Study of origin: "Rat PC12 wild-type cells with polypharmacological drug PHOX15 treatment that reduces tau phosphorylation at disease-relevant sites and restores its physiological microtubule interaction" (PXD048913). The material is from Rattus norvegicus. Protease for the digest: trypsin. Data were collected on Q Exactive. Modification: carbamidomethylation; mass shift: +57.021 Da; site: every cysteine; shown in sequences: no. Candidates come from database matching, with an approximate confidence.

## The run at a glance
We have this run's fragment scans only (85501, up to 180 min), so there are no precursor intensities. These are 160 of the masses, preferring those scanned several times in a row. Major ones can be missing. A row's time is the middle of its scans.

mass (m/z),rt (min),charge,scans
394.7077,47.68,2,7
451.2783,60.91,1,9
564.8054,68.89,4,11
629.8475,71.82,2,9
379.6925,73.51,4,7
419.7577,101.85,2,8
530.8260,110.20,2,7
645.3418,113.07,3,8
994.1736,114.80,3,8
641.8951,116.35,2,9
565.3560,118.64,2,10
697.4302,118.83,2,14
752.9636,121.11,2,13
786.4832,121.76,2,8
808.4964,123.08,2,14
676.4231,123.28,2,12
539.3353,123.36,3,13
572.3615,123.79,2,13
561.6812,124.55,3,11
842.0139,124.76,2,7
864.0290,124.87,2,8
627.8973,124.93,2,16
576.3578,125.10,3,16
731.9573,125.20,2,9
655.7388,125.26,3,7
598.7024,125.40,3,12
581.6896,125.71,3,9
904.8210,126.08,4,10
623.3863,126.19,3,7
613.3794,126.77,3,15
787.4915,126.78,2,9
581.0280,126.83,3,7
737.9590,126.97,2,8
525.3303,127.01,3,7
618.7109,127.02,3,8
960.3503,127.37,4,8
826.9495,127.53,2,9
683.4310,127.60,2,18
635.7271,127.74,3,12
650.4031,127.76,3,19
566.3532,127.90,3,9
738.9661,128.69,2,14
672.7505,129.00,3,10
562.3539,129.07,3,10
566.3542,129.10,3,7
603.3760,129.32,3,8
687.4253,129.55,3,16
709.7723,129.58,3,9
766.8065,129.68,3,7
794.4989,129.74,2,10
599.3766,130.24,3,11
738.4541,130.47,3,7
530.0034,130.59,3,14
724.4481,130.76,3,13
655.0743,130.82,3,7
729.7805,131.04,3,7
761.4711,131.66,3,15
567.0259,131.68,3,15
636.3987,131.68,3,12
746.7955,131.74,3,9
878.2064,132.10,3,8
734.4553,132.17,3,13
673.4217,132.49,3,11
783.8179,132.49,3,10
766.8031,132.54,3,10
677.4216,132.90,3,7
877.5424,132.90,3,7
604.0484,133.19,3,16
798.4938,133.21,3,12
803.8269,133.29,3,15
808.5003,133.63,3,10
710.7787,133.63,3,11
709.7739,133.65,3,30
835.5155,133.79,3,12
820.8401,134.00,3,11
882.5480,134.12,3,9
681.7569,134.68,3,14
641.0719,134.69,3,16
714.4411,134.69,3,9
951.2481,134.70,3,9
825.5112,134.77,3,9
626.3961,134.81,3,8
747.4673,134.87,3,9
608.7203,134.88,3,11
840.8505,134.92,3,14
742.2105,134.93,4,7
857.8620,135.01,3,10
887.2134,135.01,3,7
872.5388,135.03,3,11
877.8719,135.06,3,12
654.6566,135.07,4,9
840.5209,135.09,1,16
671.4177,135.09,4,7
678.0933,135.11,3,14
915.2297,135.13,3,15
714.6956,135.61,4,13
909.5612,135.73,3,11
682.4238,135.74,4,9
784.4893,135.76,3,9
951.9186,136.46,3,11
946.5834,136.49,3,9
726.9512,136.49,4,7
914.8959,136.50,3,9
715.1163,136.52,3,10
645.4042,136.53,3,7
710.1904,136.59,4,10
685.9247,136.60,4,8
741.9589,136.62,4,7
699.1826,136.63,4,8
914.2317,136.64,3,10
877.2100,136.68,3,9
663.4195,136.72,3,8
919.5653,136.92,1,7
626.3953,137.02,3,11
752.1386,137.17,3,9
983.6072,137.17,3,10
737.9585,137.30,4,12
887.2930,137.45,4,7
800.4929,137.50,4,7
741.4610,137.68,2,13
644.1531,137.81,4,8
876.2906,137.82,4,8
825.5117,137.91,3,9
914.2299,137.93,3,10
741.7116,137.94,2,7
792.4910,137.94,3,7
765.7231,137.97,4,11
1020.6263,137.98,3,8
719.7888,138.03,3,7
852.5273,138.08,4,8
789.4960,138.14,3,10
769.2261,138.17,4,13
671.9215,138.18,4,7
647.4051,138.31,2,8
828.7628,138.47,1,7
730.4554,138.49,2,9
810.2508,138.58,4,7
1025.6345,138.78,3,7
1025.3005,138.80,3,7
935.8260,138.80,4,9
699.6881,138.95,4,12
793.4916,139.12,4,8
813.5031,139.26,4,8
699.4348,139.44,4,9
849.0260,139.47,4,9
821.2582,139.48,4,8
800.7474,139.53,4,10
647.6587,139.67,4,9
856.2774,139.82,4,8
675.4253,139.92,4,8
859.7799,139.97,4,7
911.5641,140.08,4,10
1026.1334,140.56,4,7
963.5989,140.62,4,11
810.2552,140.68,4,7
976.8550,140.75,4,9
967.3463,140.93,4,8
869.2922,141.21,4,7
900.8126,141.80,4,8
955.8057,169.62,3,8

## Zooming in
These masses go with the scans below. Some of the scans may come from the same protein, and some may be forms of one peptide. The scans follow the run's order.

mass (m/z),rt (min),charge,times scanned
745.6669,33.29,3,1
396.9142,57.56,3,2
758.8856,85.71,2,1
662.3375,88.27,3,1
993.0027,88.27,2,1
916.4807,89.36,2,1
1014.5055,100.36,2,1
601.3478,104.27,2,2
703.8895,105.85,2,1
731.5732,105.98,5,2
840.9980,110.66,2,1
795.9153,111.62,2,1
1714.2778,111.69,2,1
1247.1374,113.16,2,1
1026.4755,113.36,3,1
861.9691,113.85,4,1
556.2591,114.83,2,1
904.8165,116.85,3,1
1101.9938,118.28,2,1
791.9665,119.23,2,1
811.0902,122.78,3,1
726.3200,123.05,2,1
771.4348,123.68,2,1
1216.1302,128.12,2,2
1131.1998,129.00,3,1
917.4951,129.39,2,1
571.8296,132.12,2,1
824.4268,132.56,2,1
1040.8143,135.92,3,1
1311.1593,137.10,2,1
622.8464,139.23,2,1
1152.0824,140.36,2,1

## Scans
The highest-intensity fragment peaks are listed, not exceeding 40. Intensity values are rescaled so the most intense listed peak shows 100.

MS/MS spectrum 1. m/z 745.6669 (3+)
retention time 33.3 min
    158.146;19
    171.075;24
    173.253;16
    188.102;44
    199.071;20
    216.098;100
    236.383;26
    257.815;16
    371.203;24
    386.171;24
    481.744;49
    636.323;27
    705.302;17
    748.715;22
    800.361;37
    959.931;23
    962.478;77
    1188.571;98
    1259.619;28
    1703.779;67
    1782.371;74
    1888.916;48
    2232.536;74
Top hit: NTTSQSQGGDAPEPTQHQHSK (good, 90%)
Assigned peaks:
371.20 y3
636.32 y5
962.48 y8
481.74 y8^2
1188.57 y10
1259.62 y11
1703.78 y16
959.93 y18^2
216.10 b2
800.36 y15-17^2
199.07 b2-17
386.17 b4-18
188.10 a2

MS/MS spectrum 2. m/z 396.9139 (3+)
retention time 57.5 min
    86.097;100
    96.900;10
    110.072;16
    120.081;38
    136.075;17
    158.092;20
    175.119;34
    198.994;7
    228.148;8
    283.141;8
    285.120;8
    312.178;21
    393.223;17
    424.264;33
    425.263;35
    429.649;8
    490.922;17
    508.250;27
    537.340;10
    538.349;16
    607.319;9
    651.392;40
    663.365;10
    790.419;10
Top hit: ARPVINILHR (firm, 99%)
Assigned peaks:
175.12 y1
312.18 y2
425.26 y3
538.35 y4
228.15 b2
424.26 b4
537.34 b5
651.39 b6
158.09 y1-17
86.10 L/I immonium
110.07 H immonium

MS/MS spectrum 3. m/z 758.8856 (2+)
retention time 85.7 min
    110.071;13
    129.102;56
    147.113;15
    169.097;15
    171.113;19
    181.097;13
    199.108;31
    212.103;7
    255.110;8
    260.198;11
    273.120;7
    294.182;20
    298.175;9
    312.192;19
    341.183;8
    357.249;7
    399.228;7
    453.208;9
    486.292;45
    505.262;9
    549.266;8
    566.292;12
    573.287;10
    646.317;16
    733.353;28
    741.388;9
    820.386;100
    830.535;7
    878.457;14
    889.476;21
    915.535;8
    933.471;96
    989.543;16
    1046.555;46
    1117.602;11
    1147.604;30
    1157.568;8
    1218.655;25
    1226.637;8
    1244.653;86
Top hit: ASNPTLLSSCPEIK (firm, 99%)
Assigned peaks:
147.11 y1
260.20 y2
486.29 y4
646.32 y5
733.35 y6
820.39 y7
933.47 y8
1046.56 y9
1147.60 y10
1244.65 y11
273.12 b3
129.10 y1-18
1226.64 y11-18
255.11 b3-18
453.21 b5-18
566.29 b6-18
171.11 internal PT-28
181.10 internal PT-18
199.11 internal PT
212.10 internal NP
294.18 internal PTL-18
312.19 internal PTL

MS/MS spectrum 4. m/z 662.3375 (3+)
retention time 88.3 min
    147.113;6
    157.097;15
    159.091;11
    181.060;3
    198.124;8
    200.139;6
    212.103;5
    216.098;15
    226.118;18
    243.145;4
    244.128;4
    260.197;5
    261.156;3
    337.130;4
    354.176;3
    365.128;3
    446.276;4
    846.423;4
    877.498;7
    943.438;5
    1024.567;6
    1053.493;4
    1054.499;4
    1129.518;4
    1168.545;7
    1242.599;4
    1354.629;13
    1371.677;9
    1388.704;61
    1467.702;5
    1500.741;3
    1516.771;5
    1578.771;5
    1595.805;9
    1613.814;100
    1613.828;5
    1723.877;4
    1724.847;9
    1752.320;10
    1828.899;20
Top hit: GVSQPQPGRENFQNWLK (firm, 99%)
Assigned peaks:
147.11 y1
260.20 y2
446.28 y3
1388.70 y11
1516.77 y12
1613.81 y13
1828.90 y15
157.10 b2
244.13 b3
1371.68 y11-17
1595.81 y13-18
1723.88 y14-18
1724.85 y14-17
226.12 b3-18
354.18 b4-18
216.10 internal SQ
159.09 W immonium

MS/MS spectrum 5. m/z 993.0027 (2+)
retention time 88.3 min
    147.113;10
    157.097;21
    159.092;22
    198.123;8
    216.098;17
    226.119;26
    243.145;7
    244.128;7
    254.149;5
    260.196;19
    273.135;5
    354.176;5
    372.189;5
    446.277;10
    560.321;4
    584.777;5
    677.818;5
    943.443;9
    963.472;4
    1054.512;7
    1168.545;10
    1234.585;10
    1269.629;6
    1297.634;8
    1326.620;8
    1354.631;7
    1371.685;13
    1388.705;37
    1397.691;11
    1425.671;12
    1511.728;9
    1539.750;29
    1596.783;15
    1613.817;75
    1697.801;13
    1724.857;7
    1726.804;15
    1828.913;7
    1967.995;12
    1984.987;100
Same neutral mass as scan 4, at another charge and at about the same time. Shared peaks include scan 4's b2, b3, y1, y2, y3, y11, y13 and y15.
Top hit: GVSQPQPGRENFQNWLK (firm, 99%)
Assigned peaks:
147.11 y1
260.20 y2
446.28 y3
560.32 y4
1388.71 y11
1613.82 y13
1828.91 y15
157.10 b2
244.13 b3
372.19 b4
1297.63 b12
1425.67 b13
1539.75 b14
1371.69 y11-17
1596.78 y13-17
1724.86 y14-17
226.12 b3-18
354.18 b4-18
1269.63 a12
1397.69 a13
1511.73 a14
216.10 internal SQ
159.09 W immonium

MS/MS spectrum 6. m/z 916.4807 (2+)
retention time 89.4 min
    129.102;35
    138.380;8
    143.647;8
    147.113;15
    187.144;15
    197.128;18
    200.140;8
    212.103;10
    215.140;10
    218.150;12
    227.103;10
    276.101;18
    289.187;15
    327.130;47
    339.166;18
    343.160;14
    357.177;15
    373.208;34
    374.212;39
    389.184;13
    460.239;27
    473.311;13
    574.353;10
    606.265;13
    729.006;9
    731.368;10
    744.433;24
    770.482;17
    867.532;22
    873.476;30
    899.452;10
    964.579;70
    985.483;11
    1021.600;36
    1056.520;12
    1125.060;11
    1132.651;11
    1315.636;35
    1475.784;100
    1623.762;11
Top hit: QLDPGGDQGPPPVTLAAAK (firm, 99%)
Assigned peaks:
147.11 y1
218.15 y2
289.19 y3
473.31 y5
574.35 y6
770.48 y8
867.53 y9
964.58 y10
1021.60 y11
1475.78 y16
357.18 b3
129.10 y1-18
200.14 y2-18
1132.65 y12-17
339.17 b3-18
187.14 internal TL-28
197.13 internal PV
212.10 internal PGG
215.14 internal TL
327.13 internal DPGG

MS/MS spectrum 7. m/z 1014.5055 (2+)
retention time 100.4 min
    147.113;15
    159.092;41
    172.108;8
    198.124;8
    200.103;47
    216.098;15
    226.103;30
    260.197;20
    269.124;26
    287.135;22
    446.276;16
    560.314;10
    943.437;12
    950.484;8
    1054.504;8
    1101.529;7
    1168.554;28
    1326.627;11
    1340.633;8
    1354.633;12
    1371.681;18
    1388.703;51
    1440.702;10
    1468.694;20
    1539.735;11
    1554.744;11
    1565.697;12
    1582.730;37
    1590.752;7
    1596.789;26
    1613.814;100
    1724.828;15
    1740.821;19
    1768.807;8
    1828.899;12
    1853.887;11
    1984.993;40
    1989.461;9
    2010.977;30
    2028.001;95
Against scan 5, the neutral mass is about 43.01 Da heavier. The peaks in common include scan 5's y1, y2, y3, y4, y11, y13 and y15. Moved by the same mass: that scan's b2 to 200.10, b3 to 287.14, b12 to 1340.63, b13 to 1468.69, b14 to 1582.73.
Top hit: [Carbamyl]-GVSQPQPGRENFQNWLK (good, 85%); else another sequence or form (speculative, 15%)
Assigned peaks:
147.11 y1
260.20 y2
446.28 y3
560.31 y4
1388.70 y11
1613.81 y13
1828.90 y15
200.10 b2
287.14 b3
950.48 b9
1340.63 b12
1468.69 b13
1582.73 b14
1768.81 b15
1371.68 y11-17
1596.79 y13-17
1724.83 y14-17
269.12 b3-18
1565.70 b14-17
172.11 a2
1440.70 a13
1554.74 a14
1740.82 a15
2028.00 prec
216.10 internal SQ
159.09 W immonium

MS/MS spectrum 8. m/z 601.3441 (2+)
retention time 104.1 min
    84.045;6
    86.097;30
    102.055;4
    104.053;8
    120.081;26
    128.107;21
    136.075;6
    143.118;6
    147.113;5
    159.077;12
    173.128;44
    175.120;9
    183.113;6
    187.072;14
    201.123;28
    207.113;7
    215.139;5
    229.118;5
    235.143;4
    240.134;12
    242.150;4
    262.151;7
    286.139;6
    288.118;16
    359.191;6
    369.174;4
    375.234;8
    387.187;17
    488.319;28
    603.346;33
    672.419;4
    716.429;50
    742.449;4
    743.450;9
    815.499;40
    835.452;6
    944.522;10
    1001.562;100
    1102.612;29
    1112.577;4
Top hit: VTGEVLDILSR (firm, 99%)
Assigned peaks:
175.12 y1
262.15 y2
375.23 y3
488.32 y4
603.35 y5
716.43 y6
815.50 y7
1001.56 y9
1102.61 y10
201.12 b2
387.19 b4
183.11 b2-18
240.13 b3-18
369.17 b4-18
173.13 a2
359.19 a4
159.08 internal TG
187.07 internal GE
229.12 internal EV
286.14 internal GEV
288.12 internal TGE
84.05 E-18 immonium
86.10 L/I immonium
102.06 E immonium

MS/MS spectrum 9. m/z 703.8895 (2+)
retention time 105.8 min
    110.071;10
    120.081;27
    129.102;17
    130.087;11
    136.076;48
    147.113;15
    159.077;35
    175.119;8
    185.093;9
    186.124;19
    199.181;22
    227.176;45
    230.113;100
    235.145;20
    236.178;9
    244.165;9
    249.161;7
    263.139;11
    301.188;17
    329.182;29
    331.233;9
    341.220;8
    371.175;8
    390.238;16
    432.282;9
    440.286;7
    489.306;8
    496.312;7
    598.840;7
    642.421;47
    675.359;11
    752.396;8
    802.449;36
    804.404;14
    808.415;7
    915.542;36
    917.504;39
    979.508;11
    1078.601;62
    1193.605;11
Top hit: TGAVYLCPLTALK (firm, 99%)
Assigned peaks:
147.11 y1
331.23 y3
432.28 y4
642.42 y6
802.45 y7
915.54 y8
1078.60 y9
159.08 b2
230.11 b3
329.18 b4
129.10 y1-18
130.09 y1-17
301.19 a4
235.15 internal VY-28
263.14 internal VY
371.18 internal LCP
496.31 internal PLTAL
136.08 Y immonium

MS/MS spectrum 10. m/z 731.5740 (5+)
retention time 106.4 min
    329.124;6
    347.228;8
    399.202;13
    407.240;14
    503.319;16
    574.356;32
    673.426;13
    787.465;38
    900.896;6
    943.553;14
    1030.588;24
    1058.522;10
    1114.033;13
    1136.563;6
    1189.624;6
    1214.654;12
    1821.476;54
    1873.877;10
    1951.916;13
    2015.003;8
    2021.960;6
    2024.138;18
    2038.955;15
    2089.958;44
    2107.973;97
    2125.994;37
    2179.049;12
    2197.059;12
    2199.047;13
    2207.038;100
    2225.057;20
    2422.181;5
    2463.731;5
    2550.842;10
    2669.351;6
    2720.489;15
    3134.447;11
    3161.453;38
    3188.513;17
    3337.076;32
Top hit: unknown

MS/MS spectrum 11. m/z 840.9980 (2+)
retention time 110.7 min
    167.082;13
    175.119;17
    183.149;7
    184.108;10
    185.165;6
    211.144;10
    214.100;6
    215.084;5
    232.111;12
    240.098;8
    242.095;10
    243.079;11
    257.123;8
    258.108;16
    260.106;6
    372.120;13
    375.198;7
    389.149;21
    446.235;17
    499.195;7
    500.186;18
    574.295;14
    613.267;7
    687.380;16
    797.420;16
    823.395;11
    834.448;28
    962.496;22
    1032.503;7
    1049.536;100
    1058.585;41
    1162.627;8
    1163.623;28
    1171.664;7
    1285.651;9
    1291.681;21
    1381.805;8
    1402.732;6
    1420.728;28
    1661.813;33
Top hit: VLSPILPNNILSTTAK (tentative, 60%); else another sequence or form (tentative, 40%)
Assigned peaks:
1058.59 y10
1171.66 y11
1381.81 y13
185.17 a2
Probable second peptide in the scan: QMEQISQFLQAAER, charge 2, m/z 839.91; its peaks: y1 175.12, b2 260.11, y3 375.20, b3 389.15, y4 446.24, y5 574.30, y6 687.38, y7 834.45, y9 1049.54, y10 1162.63

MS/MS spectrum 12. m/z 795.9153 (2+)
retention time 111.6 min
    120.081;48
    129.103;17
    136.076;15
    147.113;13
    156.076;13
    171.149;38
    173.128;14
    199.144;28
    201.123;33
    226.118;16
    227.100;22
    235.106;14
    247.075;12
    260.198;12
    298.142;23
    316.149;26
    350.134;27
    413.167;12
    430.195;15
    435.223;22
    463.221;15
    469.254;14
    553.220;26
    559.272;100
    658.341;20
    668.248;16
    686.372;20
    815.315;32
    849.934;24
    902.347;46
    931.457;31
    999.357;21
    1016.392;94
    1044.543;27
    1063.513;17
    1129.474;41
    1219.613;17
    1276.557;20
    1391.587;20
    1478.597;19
Top hit: VVNSFLCLVPDEAK (good, 90%)
Assigned peaks:
147.11 y1
559.27 y5
658.34 y6
931.46 y8
1044.54 y9
199.14 b2
129.10 y1-18
201.12 y2-17
171.15 a2
413.17 internal PDEA
120.08 F immonium
Probable second peptide in the scan: ISDFLNSFDMSCR, charge 2, m/z 796.35; its peaks: b3 316.15, b4 463.22, y4 553.22, y5 668.25, y6 815.32, y7 902.35, y8 1016.39, y9 1129.47, y12 1478.60

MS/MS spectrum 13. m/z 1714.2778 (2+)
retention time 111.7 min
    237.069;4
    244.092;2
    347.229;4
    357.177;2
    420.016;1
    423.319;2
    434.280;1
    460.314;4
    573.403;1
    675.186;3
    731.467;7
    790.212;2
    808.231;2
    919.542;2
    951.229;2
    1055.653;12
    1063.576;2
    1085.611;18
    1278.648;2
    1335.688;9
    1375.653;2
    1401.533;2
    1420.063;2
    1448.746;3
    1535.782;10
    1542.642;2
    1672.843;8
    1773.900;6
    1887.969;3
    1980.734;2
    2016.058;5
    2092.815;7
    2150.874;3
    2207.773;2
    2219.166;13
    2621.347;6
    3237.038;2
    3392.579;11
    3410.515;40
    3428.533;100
Top hit: ECENCDCLQGFQLTHSLGGGTGSGMGTLLISK (good, 90%)
Assigned peaks:
347.23 y3
460.31 y4
573.40 y5
731.47 y7
919.54 y9
1063.58 y11
1278.65 y14
1335.69 y15
1535.78 y17
1672.84 y18
1773.90 y19
2219.17 y23
808.23 b6
2092.82 b17
675.19 b5-18
790.21 b6-18
951.23 b7-17

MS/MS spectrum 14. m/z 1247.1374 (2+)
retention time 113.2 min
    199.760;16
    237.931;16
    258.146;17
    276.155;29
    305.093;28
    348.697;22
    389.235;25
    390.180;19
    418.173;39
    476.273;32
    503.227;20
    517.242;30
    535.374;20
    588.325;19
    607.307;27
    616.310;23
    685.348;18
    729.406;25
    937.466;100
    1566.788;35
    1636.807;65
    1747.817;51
Top hit: VVCSGLLQASNSNLISGSVMSIEK (good, 90%)
Assigned peaks:
276.16 y2
389.24 y3
476.27 y4
607.31 y5
937.47 y9
1636.81 y16
503.23 b5
616.31 b6
729.41 b7
258.15 y2-18
305.09 internal CSG
418.17 internal CSGL

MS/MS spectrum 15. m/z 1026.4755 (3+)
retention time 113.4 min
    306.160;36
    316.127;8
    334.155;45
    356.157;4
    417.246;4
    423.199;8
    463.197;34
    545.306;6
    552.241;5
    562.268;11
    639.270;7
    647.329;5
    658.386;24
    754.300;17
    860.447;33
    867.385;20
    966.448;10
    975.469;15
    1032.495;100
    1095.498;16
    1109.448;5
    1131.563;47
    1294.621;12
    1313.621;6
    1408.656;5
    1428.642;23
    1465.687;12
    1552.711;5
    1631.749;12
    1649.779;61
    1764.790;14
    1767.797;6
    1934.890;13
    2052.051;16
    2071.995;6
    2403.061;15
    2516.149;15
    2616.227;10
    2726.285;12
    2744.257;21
Top hit: FWEVISDEHGIDPSGNYVGDSDLQLER (firm, 99%)
Assigned peaks:
417.25 y3
545.31 y4
658.39 y5
860.45 y7
975.47 y8
1032.50 y9
1131.56 y10
1294.62 y11
1408.66 y12
1465.69 y13
1552.71 y14
1649.78 y15
1764.79 y16
1934.89 y18
2403.06 y22
2516.15 y23
2744.26 y25
334.16 b2
463.20 b3
562.27 b4
1313.62 b11
1428.64 b12
1631.75 y15-18
2726.29 y25-18
306.16 a2
316.13 internal WE
356.16 internal PSGN
423.20 internal HGID

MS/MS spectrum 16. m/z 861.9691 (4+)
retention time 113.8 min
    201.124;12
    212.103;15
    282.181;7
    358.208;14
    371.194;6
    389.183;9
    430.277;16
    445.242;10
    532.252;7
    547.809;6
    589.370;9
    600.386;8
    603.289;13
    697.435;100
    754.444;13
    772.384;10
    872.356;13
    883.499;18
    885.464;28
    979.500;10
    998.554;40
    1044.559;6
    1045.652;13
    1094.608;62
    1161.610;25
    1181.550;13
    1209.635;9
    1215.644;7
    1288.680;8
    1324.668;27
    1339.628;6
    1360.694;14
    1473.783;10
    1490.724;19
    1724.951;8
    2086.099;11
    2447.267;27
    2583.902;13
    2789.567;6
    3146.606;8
Top hit: LSVTGAEIVKPYTPVSESLLSDFKEPVLSPNK (good, 90%)
Assigned peaks:
358.21 y3
445.24 y4
754.44 y7
883.50 y8
1360.69 y12
1473.78 y13
2086.10 y19
2447.27 y22
201.12 b2
1215.64 y22-17^2
282.18 b3-18
371.19 internal GAEI
Probable second peptide in the scan: KEVEGTAGLLYVDDPNWPGIGVVR, charge 3, m/z 862.12; its peaks: y4 430.28, y6 600.39, y7 697.44, b8 772.38, b9 885.46, b10 998.55, y10 1094.61, b11 1161.61, y11 1209.64, y12 1324.67

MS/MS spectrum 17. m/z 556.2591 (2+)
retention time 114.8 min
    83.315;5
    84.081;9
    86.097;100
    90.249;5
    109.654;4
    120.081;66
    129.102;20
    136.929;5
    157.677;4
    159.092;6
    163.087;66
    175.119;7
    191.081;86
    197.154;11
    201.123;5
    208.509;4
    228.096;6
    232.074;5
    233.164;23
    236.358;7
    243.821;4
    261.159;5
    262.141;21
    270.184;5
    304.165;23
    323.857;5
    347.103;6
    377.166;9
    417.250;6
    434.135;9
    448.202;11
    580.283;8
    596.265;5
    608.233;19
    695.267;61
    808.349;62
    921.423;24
Top hit: [Carbamyl]-FILSCADDK (good, 90%)
Assigned peaks:
262.14 y2
377.17 y3
448.20 y4
608.23 y5
695.27 y6
808.35 y7
191.08 b1
304.17 b2
417.25 b3
129.10 y1-18
163.09 a1
201.12 internal LS
232.07 internal CA
347.10 internal CAD
434.14 internal SCAD
84.08 K-17 immonium
86.10 L/I immonium
120.08 F immonium

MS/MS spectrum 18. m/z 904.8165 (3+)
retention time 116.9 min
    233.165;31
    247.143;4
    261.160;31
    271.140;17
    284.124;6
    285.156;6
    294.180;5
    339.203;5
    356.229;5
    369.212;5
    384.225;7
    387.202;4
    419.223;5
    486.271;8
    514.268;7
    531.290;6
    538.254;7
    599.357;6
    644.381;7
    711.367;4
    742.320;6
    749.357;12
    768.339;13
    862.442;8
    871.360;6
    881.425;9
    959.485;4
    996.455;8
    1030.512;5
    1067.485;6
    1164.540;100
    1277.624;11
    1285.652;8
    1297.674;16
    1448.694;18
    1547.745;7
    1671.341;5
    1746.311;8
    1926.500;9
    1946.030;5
Top hit: QPQQIIHGETLGLPGLATFGYSLSGK (tentative, 60%); else another sequence or form (tentative, 40%)
Assigned peaks:
711.37 y7
959.49 y9
1030.51 y10
1297.67 y13
1285.65 b12-17
Probable second peptide in the scan: LFVGNLPADITEDEFK, charge 2, m/z 904.46; its peaks: b2 261.16, y2 294.18, b5 531.29, y4 538.25, b6 644.38, y6 768.34, y7 881.43, y8 996.46, y9 1067.49, y10 1164.54, y11 1277.62, y13 1448.69

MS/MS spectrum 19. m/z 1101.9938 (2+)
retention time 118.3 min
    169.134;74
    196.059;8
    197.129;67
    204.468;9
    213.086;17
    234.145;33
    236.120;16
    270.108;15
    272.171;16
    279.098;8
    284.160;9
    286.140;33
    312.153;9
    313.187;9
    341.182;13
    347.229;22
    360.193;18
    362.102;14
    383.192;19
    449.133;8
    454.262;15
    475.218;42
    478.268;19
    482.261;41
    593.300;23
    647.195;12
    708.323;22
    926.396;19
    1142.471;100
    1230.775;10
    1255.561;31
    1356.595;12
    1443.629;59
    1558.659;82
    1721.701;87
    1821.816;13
Top hit: LGDPVYDSTISESMDDMLSK (firm, 99%)
Assigned peaks:
234.15 y2
347.23 y3
478.27 y4
593.30 y5
708.32 y6
926.40 y8
1142.47 y10
1255.56 y11
1356.60 y12
1443.63 y13
1558.66 y14
286.14 b3
383.19 b4
482.26 b5
169.13 internal PV-28
197.13 internal PV
213.09 internal DP
270.11 internal GDP
279.10 internal YD
312.15 internal DPV
360.19 internal PVY
362.10 internal MDD
449.13 internal SMDD
475.22 internal DPVY

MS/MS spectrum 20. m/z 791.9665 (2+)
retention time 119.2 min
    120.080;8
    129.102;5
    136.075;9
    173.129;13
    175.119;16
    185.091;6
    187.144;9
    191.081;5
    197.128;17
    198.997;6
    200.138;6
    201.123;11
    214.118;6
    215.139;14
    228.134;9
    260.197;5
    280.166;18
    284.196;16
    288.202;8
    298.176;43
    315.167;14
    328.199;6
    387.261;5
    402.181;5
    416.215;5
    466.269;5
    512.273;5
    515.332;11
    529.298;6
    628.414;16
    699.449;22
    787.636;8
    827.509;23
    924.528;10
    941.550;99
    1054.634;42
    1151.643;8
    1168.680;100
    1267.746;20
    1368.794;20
Top hit: ITTVNINQALNLLR (firm, 99%)
Assigned peaks:
175.12 y1
288.20 y2
515.33 y4
628.41 y5
699.45 y6
827.51 y7
941.55 y8
1054.63 y9
1168.68 y10
1267.75 y11
1368.79 y12
215.14 b2
529.30 b5
924.53 y8-17
1151.64 y10-17
197.13 b2-18
298.18 b3-18
512.27 b5-17
187.14 a2
173.13 internal TV-28
200.14 internal NI-28
201.12 internal TV
214.12 internal VN
228.13 internal NI
315.17 internal TVN
416.22 internal TTVN

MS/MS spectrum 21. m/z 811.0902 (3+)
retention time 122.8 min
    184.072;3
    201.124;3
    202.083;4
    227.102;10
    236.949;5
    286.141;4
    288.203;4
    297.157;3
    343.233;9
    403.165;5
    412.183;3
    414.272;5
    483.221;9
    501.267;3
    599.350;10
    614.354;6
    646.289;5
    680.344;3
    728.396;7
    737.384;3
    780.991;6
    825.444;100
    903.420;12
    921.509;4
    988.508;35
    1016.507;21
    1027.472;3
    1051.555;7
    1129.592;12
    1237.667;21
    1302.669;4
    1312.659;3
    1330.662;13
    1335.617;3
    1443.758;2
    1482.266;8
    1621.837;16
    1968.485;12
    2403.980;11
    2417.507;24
Top hit: KDGTVLCELINSLYPEGQAPVK (firm, 99%)
Assigned peaks:
343.23 y3
414.27 y4
599.35 y6
728.40 y7
825.44 y8
988.51 y9
1302.67 y12
501.27 b5
614.35 b6
903.42 b8
1016.51 b9
1129.59 b10
1330.66 b12
1443.76 b13
227.10 b2-17
1312.66 b12-18
184.07 internal NS-18
201.12 internal TV
202.08 internal NS
297.16 internal QAP
403.17 internal LCE
412.18 internal PEGQ
483.22 internal PEGQA

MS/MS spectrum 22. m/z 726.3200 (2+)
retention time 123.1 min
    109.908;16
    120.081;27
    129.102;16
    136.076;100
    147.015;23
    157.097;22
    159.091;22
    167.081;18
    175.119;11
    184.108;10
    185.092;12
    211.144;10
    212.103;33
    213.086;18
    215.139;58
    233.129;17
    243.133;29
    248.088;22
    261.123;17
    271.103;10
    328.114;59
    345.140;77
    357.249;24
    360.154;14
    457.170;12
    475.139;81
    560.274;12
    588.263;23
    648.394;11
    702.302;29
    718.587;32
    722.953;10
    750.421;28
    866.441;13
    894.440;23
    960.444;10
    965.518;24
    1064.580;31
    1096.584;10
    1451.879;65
Top hit: ELYPDFDLNPND (good, 90%)
Assigned peaks:
248.09 y2
345.14 y3
243.13 b2
328.11 y3-17
215.14 a2
360.15 internal PDF
588.26 internal PDFDL
120.08 F immonium
136.08 Y immonium

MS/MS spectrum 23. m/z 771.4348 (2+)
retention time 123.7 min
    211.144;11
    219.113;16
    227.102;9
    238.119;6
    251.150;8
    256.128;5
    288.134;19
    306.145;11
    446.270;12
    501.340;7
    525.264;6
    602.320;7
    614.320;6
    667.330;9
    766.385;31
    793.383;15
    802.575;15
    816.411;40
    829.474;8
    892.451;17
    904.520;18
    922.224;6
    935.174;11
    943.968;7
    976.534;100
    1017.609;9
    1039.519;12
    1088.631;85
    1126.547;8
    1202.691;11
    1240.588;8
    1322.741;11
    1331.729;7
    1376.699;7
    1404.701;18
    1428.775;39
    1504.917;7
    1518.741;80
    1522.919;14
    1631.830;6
Top hit: IPEGQILFENLLR (good, 90%)
Assigned peaks:
904.52 y7
1017.61 y8
1202.69 y10
1331.73 y11
1428.78 y12
211.14 b2
525.26 b5
Probable second peptide in the scan: GIMNSFVNDIFER, charge 2, m/z 771.37; its peaks: y6 793.38, y7 892.45, y8 1039.52, y9 1126.55, y10 1240.59

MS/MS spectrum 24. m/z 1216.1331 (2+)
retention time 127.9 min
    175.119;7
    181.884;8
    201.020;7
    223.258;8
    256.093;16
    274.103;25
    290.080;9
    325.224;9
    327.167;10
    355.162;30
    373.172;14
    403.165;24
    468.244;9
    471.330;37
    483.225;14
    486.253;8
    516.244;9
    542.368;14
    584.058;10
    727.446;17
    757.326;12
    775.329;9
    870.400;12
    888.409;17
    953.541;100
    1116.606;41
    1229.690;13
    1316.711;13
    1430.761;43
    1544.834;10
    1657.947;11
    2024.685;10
Top hit: DGTVLCELINSLYPEGQAPVKK (firm, 99%)
Assigned peaks:
471.33 y4
542.37 y5
727.45 y7
953.54 y9
1116.61 y10
1229.69 y11
1316.71 y12
1430.76 y13
274.10 b3
373.17 b4
486.25 b5
775.33 b7
888.41 b8
256.09 b3-18
355.16 b4-18
468.24 b5-18
870.40 b8-18
290.08 internal CE
325.22 internal PVK
403.17 internal LCE

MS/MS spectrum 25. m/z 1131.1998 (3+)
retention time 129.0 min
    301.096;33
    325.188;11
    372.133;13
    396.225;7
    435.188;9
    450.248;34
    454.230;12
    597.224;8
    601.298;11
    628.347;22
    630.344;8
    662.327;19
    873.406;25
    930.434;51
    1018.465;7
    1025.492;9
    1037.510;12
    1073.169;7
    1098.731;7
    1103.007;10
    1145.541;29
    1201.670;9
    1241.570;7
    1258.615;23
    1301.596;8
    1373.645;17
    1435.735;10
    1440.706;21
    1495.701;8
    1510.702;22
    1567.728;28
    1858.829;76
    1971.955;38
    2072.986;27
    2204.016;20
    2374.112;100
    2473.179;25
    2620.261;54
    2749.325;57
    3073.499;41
Top hit: ASCPNLEFVGLMTIGSFGHDLSQGPNPDFQR (firm, 99%)
Assigned peaks:
450.25 y3
662.33 y5
873.41 y7
930.43 y8
1145.54 y10
1258.62 y11
1373.65 y12
1510.70 y13
1567.73 y14
1858.83 y17
1971.96 y18
2072.99 y19
2204.02 y20
2374.11 y22
2473.18 y23
2620.26 y24
2749.33 y25
3073.50 y28
1018.47 b9
1241.57 y11-17
301.10 b3-18
1301.60 b12-18
325.19 internal PNL
372.13 internal CPN
454.23 internal PNLE
601.30 internal PNLEF

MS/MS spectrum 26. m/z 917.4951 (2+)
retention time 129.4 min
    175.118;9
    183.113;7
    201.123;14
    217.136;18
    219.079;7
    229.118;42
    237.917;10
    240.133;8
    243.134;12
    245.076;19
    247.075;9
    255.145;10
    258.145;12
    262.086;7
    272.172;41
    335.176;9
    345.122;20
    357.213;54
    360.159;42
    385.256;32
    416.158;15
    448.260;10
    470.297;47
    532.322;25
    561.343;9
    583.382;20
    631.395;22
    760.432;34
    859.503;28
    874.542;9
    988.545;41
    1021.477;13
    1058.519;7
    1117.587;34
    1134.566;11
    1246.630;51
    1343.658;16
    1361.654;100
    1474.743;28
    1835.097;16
Top hit: unassigned

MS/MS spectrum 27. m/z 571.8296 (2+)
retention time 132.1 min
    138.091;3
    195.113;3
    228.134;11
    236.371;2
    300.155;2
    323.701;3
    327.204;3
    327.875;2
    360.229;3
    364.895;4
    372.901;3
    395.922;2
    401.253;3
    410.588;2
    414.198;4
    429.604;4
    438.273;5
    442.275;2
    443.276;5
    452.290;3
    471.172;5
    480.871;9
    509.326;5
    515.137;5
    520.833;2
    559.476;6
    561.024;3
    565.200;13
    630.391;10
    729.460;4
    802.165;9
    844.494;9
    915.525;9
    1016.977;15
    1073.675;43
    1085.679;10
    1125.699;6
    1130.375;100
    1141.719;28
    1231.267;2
Top hit: [Carbamyl]-ALADVATVLAR (tentative, 40%); else another sequence or form (tentative, 60%)
Assigned peaks:
630.39 y6
729.46 y7
844.49 y8
915.53 y9
228.13 b2
414.20 b4

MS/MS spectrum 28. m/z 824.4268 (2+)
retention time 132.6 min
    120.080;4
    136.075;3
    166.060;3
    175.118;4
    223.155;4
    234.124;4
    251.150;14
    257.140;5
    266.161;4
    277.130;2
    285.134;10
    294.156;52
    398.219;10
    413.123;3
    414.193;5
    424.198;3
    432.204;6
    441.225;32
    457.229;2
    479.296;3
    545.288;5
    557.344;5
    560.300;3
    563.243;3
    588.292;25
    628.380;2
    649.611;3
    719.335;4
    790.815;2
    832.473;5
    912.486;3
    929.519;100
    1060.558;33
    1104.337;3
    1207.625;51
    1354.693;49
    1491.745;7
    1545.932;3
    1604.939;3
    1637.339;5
Top hit: [Carbamyl]-LHFFMPGFAPLTAR (good, 85%); else another sequence or form (speculative, 15%)
Assigned peaks:
175.12 y1
557.34 y5
628.38 y6
832.47 y8
929.52 y9
1060.56 y10
1207.63 y11
1354.69 y12
1491.75 y13
294.16 b2
441.23 b3
588.29 b4
719.34 b5
912.49 y9-17
266.16 a2
560.30 a4
257.14 internal HF-28
285.13 internal HF
432.20 internal HFF
563.24 internal HFFM
120.08 F immonium

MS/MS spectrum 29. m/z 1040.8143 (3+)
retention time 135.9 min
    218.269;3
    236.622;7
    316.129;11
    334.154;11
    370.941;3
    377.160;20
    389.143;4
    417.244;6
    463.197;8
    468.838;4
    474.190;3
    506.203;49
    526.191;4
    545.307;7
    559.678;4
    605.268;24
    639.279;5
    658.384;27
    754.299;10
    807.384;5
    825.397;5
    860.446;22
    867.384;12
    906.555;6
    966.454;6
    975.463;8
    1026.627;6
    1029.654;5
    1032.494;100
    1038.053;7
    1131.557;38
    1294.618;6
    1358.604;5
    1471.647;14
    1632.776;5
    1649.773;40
Top hit: [Carbamyl]-FWEVISDEHGIDPSGNYVGDSDLQLER (speculative, 35%); else another sequence or form (fair, 65%)
Assigned peaks:
417.24 y3
545.31 y4
658.38 y5
860.45 y7
975.46 y8
1032.49 y9
1131.56 y10
1294.62 y11
1649.77 y15
825.40 y15^2
377.16 b2
506.20 b3
605.27 b4
1471.65 b12
1632.78 y15-17
316.13 internal WE

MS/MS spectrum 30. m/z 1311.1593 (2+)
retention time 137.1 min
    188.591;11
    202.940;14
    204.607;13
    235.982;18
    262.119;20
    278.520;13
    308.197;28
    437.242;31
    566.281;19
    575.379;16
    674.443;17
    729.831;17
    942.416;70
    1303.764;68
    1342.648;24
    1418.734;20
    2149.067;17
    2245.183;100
Top hit: NFDPPIEEFNDPYQQLVTTLIK (good, 90%)
Assigned peaks:
575.38 y5
674.44 y6
1303.76 y11
2245.18 y19
262.12 b2
942.42 b8
308.20 internal PPI
437.24 internal PPIE
566.28 internal PPIEE

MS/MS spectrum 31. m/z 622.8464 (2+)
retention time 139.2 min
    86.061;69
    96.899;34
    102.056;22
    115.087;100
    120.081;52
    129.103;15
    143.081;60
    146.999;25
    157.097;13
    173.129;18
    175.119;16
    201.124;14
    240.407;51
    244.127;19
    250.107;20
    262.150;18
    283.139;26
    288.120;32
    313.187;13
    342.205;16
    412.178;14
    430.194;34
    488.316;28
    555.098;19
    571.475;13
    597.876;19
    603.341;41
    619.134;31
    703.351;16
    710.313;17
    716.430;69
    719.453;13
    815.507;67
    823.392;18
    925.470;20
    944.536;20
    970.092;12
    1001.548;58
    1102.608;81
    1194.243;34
Relative to scan 8, this peptide measures about 43.00 Da heavier. The peaks in common include that scan's y1, y2, y4, y5, y6, y7, y9 and y10. Shifted by that mass: that scan's b2 to 244.13, b4 to 430.19.
Top hit: [Carbamyl]-VTGEVLDILSR (fair, 80%); else another sequence or form (speculative, 20%)
Assigned peaks:
175.12 y1
262.15 y2
488.32 y4
603.34 y5
716.43 y6
815.51 y7
944.54 y8
1001.55 y9
1102.61 y10
143.08 b1
244.13 b2
430.19 b4
283.14 b3-18
412.18 b4-18
115.09 a1
173.13 internal LS-28
201.12 internal LS
288.12 internal TGE
102.06 E immonium

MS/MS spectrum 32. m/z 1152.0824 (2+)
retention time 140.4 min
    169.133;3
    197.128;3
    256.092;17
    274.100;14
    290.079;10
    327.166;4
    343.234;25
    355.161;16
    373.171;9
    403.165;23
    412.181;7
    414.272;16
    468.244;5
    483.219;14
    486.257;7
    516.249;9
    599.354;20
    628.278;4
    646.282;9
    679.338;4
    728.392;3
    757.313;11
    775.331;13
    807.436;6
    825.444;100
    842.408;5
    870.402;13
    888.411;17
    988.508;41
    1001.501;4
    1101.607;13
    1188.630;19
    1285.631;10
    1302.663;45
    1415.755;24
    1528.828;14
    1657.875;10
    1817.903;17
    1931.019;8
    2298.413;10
Against scan 21, this peptide measures about 128.10 Da lighter. The peaks in common include scan 21's y3, y4, y6, y7, y8, y9 and y12. Moved by the same mass: that scan's b5 to 373.17 (b4 here), b6 to 486.26 (b5 here), b8 to 775.33 (b7 here), b9 to 888.41 (b8 here), b10 to 1001.50 (b9 here).
Top hit: DGTVLCELINSLYPEGQAPVK (firm, 99%)
Assigned peaks:
343.23 y3
414.27 y4
599.35 y6
728.39 y7
825.44 y8
988.51 y9
1101.61 y10
1188.63 y11
1302.66 y12
1415.76 y13
1528.83 y14
1657.88 y15
1817.90 y16
1931.02 y17
274.10 b3
373.17 b4
486.26 b5
646.28 b6
775.33 b7
888.41 b8
1001.50 b9
807.44 y8-18
1285.63 y12-17
256.09 b3-18
355.16 b4-18
468.24 b5-18
628.28 b6-18
757.31 b7-18
870.40 b8-18
169.13 internal PV-28
197.13 internal PV
290.08 internal CE
403.17 internal LCE
412.18 internal PEGQ
483.22 internal PEGQA
516.25 internal LCEL

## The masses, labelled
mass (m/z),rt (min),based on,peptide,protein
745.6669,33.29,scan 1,NTTSQSQGGDAPEPTQHQHSK,Kntc1
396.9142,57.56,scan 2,ARPVINILHR,Itga3
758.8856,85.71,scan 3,ASNPTLLSSCPEIK,Plpbp
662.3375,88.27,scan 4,GVSQPQPGRENFQNWLK,Tagln2
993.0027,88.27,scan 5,GVSQPQPGRENFQNWLK,Tagln2
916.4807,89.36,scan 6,QLDPGGDQGPPPVTLAAAK,Itga3
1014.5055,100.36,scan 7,[Carbamyl]-GVSQPQPGRENFQNWLK,Tagln2
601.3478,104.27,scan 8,VTGEVLDILSR,Flot1
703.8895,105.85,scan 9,TGAVYLCPLTALK,Itga3
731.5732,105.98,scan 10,unknown,-
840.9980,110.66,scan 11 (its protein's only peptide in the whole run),VLSPILPNNILSTTAK (uncertain),"Incenp, if the peptide is right (rests on one peptide)"
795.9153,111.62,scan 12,VVNSFLCLVPDEAK,Fhip2a
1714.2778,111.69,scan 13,ECENCDCLQGFQLTHSLGGGTGSGMGTLLISK,Tubb3
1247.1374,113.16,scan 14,VVCSGLLQASNSNLISGSVMSIEK,Pcyox1
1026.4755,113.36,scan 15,FWEVISDEHGIDPSGNYVGDSDLQLER,Tubb3
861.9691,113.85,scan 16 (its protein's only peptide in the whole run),LSVTGAEIVKPYTPVSESLLSDFKEPVLSPNK,Cyb5r4 (rests on one peptide)
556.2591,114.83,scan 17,[Carbamyl]-FILSCADDK,Pafah1b1
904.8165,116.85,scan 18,QPQQIIHGETLGLPGLATFGYSLSGK (uncertain),"Itga3, if the peptide is right"
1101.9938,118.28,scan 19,LGDPVYDSTISESMDDMLSK,Ggt7
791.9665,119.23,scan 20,ITTVNINQALNLLR,Kntc1
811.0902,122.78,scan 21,KDGTVLCELINSLYPEGQAPVK,Tagln2
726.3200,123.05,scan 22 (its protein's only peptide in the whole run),ELYPDFDLNPND,Swi5 (rests on one peptide)
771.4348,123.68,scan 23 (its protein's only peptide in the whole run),IPEGQILFENLLR,Syne3 (rests on one peptide)
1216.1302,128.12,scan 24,DGTVLCELINSLYPEGQAPVKK,Tagln2
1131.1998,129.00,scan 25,ASCPNLEFVGLMTIGSFGHDLSQGPNPDFQR,Plpbp
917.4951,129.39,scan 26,unknown,-
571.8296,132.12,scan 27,[Carbamyl]-ALADVATVLAR (only a guess),"Ncstn, if the peptide is right"
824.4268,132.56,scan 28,[Carbamyl]-LHFFMPGFAPLTAR,Tubb3
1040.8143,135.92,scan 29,[Carbamyl]-FWEVISDEHGIDPSGNYVGDSDLQLER (only a guess),"Tubb3, if the peptide is right"
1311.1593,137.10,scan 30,NFDPPIEEFNDPYQQLVTTLIK,Pcyox1
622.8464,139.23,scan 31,[Carbamyl]-VTGEVLDILSR (uncertain),"Flot1, if the peptide is right"
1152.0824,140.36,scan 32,DGTVLCELINSLYPEGQAPVK,Tagln2

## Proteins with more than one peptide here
- Scans 1 and 20: 2 peptides of Kinetochore associated 1 (Kntc1, A0A8I6G9X6). These scans cover residues 1472-1492 and 1543-1556 of its 2205 residues.
- Scans 2, 6 and 9: 3 peptides of Integrin alpha 3 variant B (Itga3, I4DUB5). These scans cover residues 88-100, 462-471 and 877-895 of its 1067 residues. Scan 18 may belong here too.
- Scans 3 and 25: 2 peptides of Pyridoxal phosphate homeostasis protein (Plpbp, A0ABK0LN13). These scans cover residues 77-90 and 170-200 of its 297 residues.
- Scans 4, 5, 7, 21, 24 and 32: 4 peptides of Transgelin-2 (Tagln2, Q5XFX0). These scans cover residues 41-79 of its 199 residues.
- Scans 13, 15 and 28: 3 peptides of Tubulin beta-3 chain (Tubb3, Q4QRB4). These scans cover residues 20-46, 123-154 and 263-276 of its 450 residues. Scan 29 may belong here too.
- Scans 14 and 30: 2 peptides of Prenylcysteine oxidase 1 (Pcyox1, Q99ML5). These scans cover residues 256-279 and 327-348 of its 504 residues.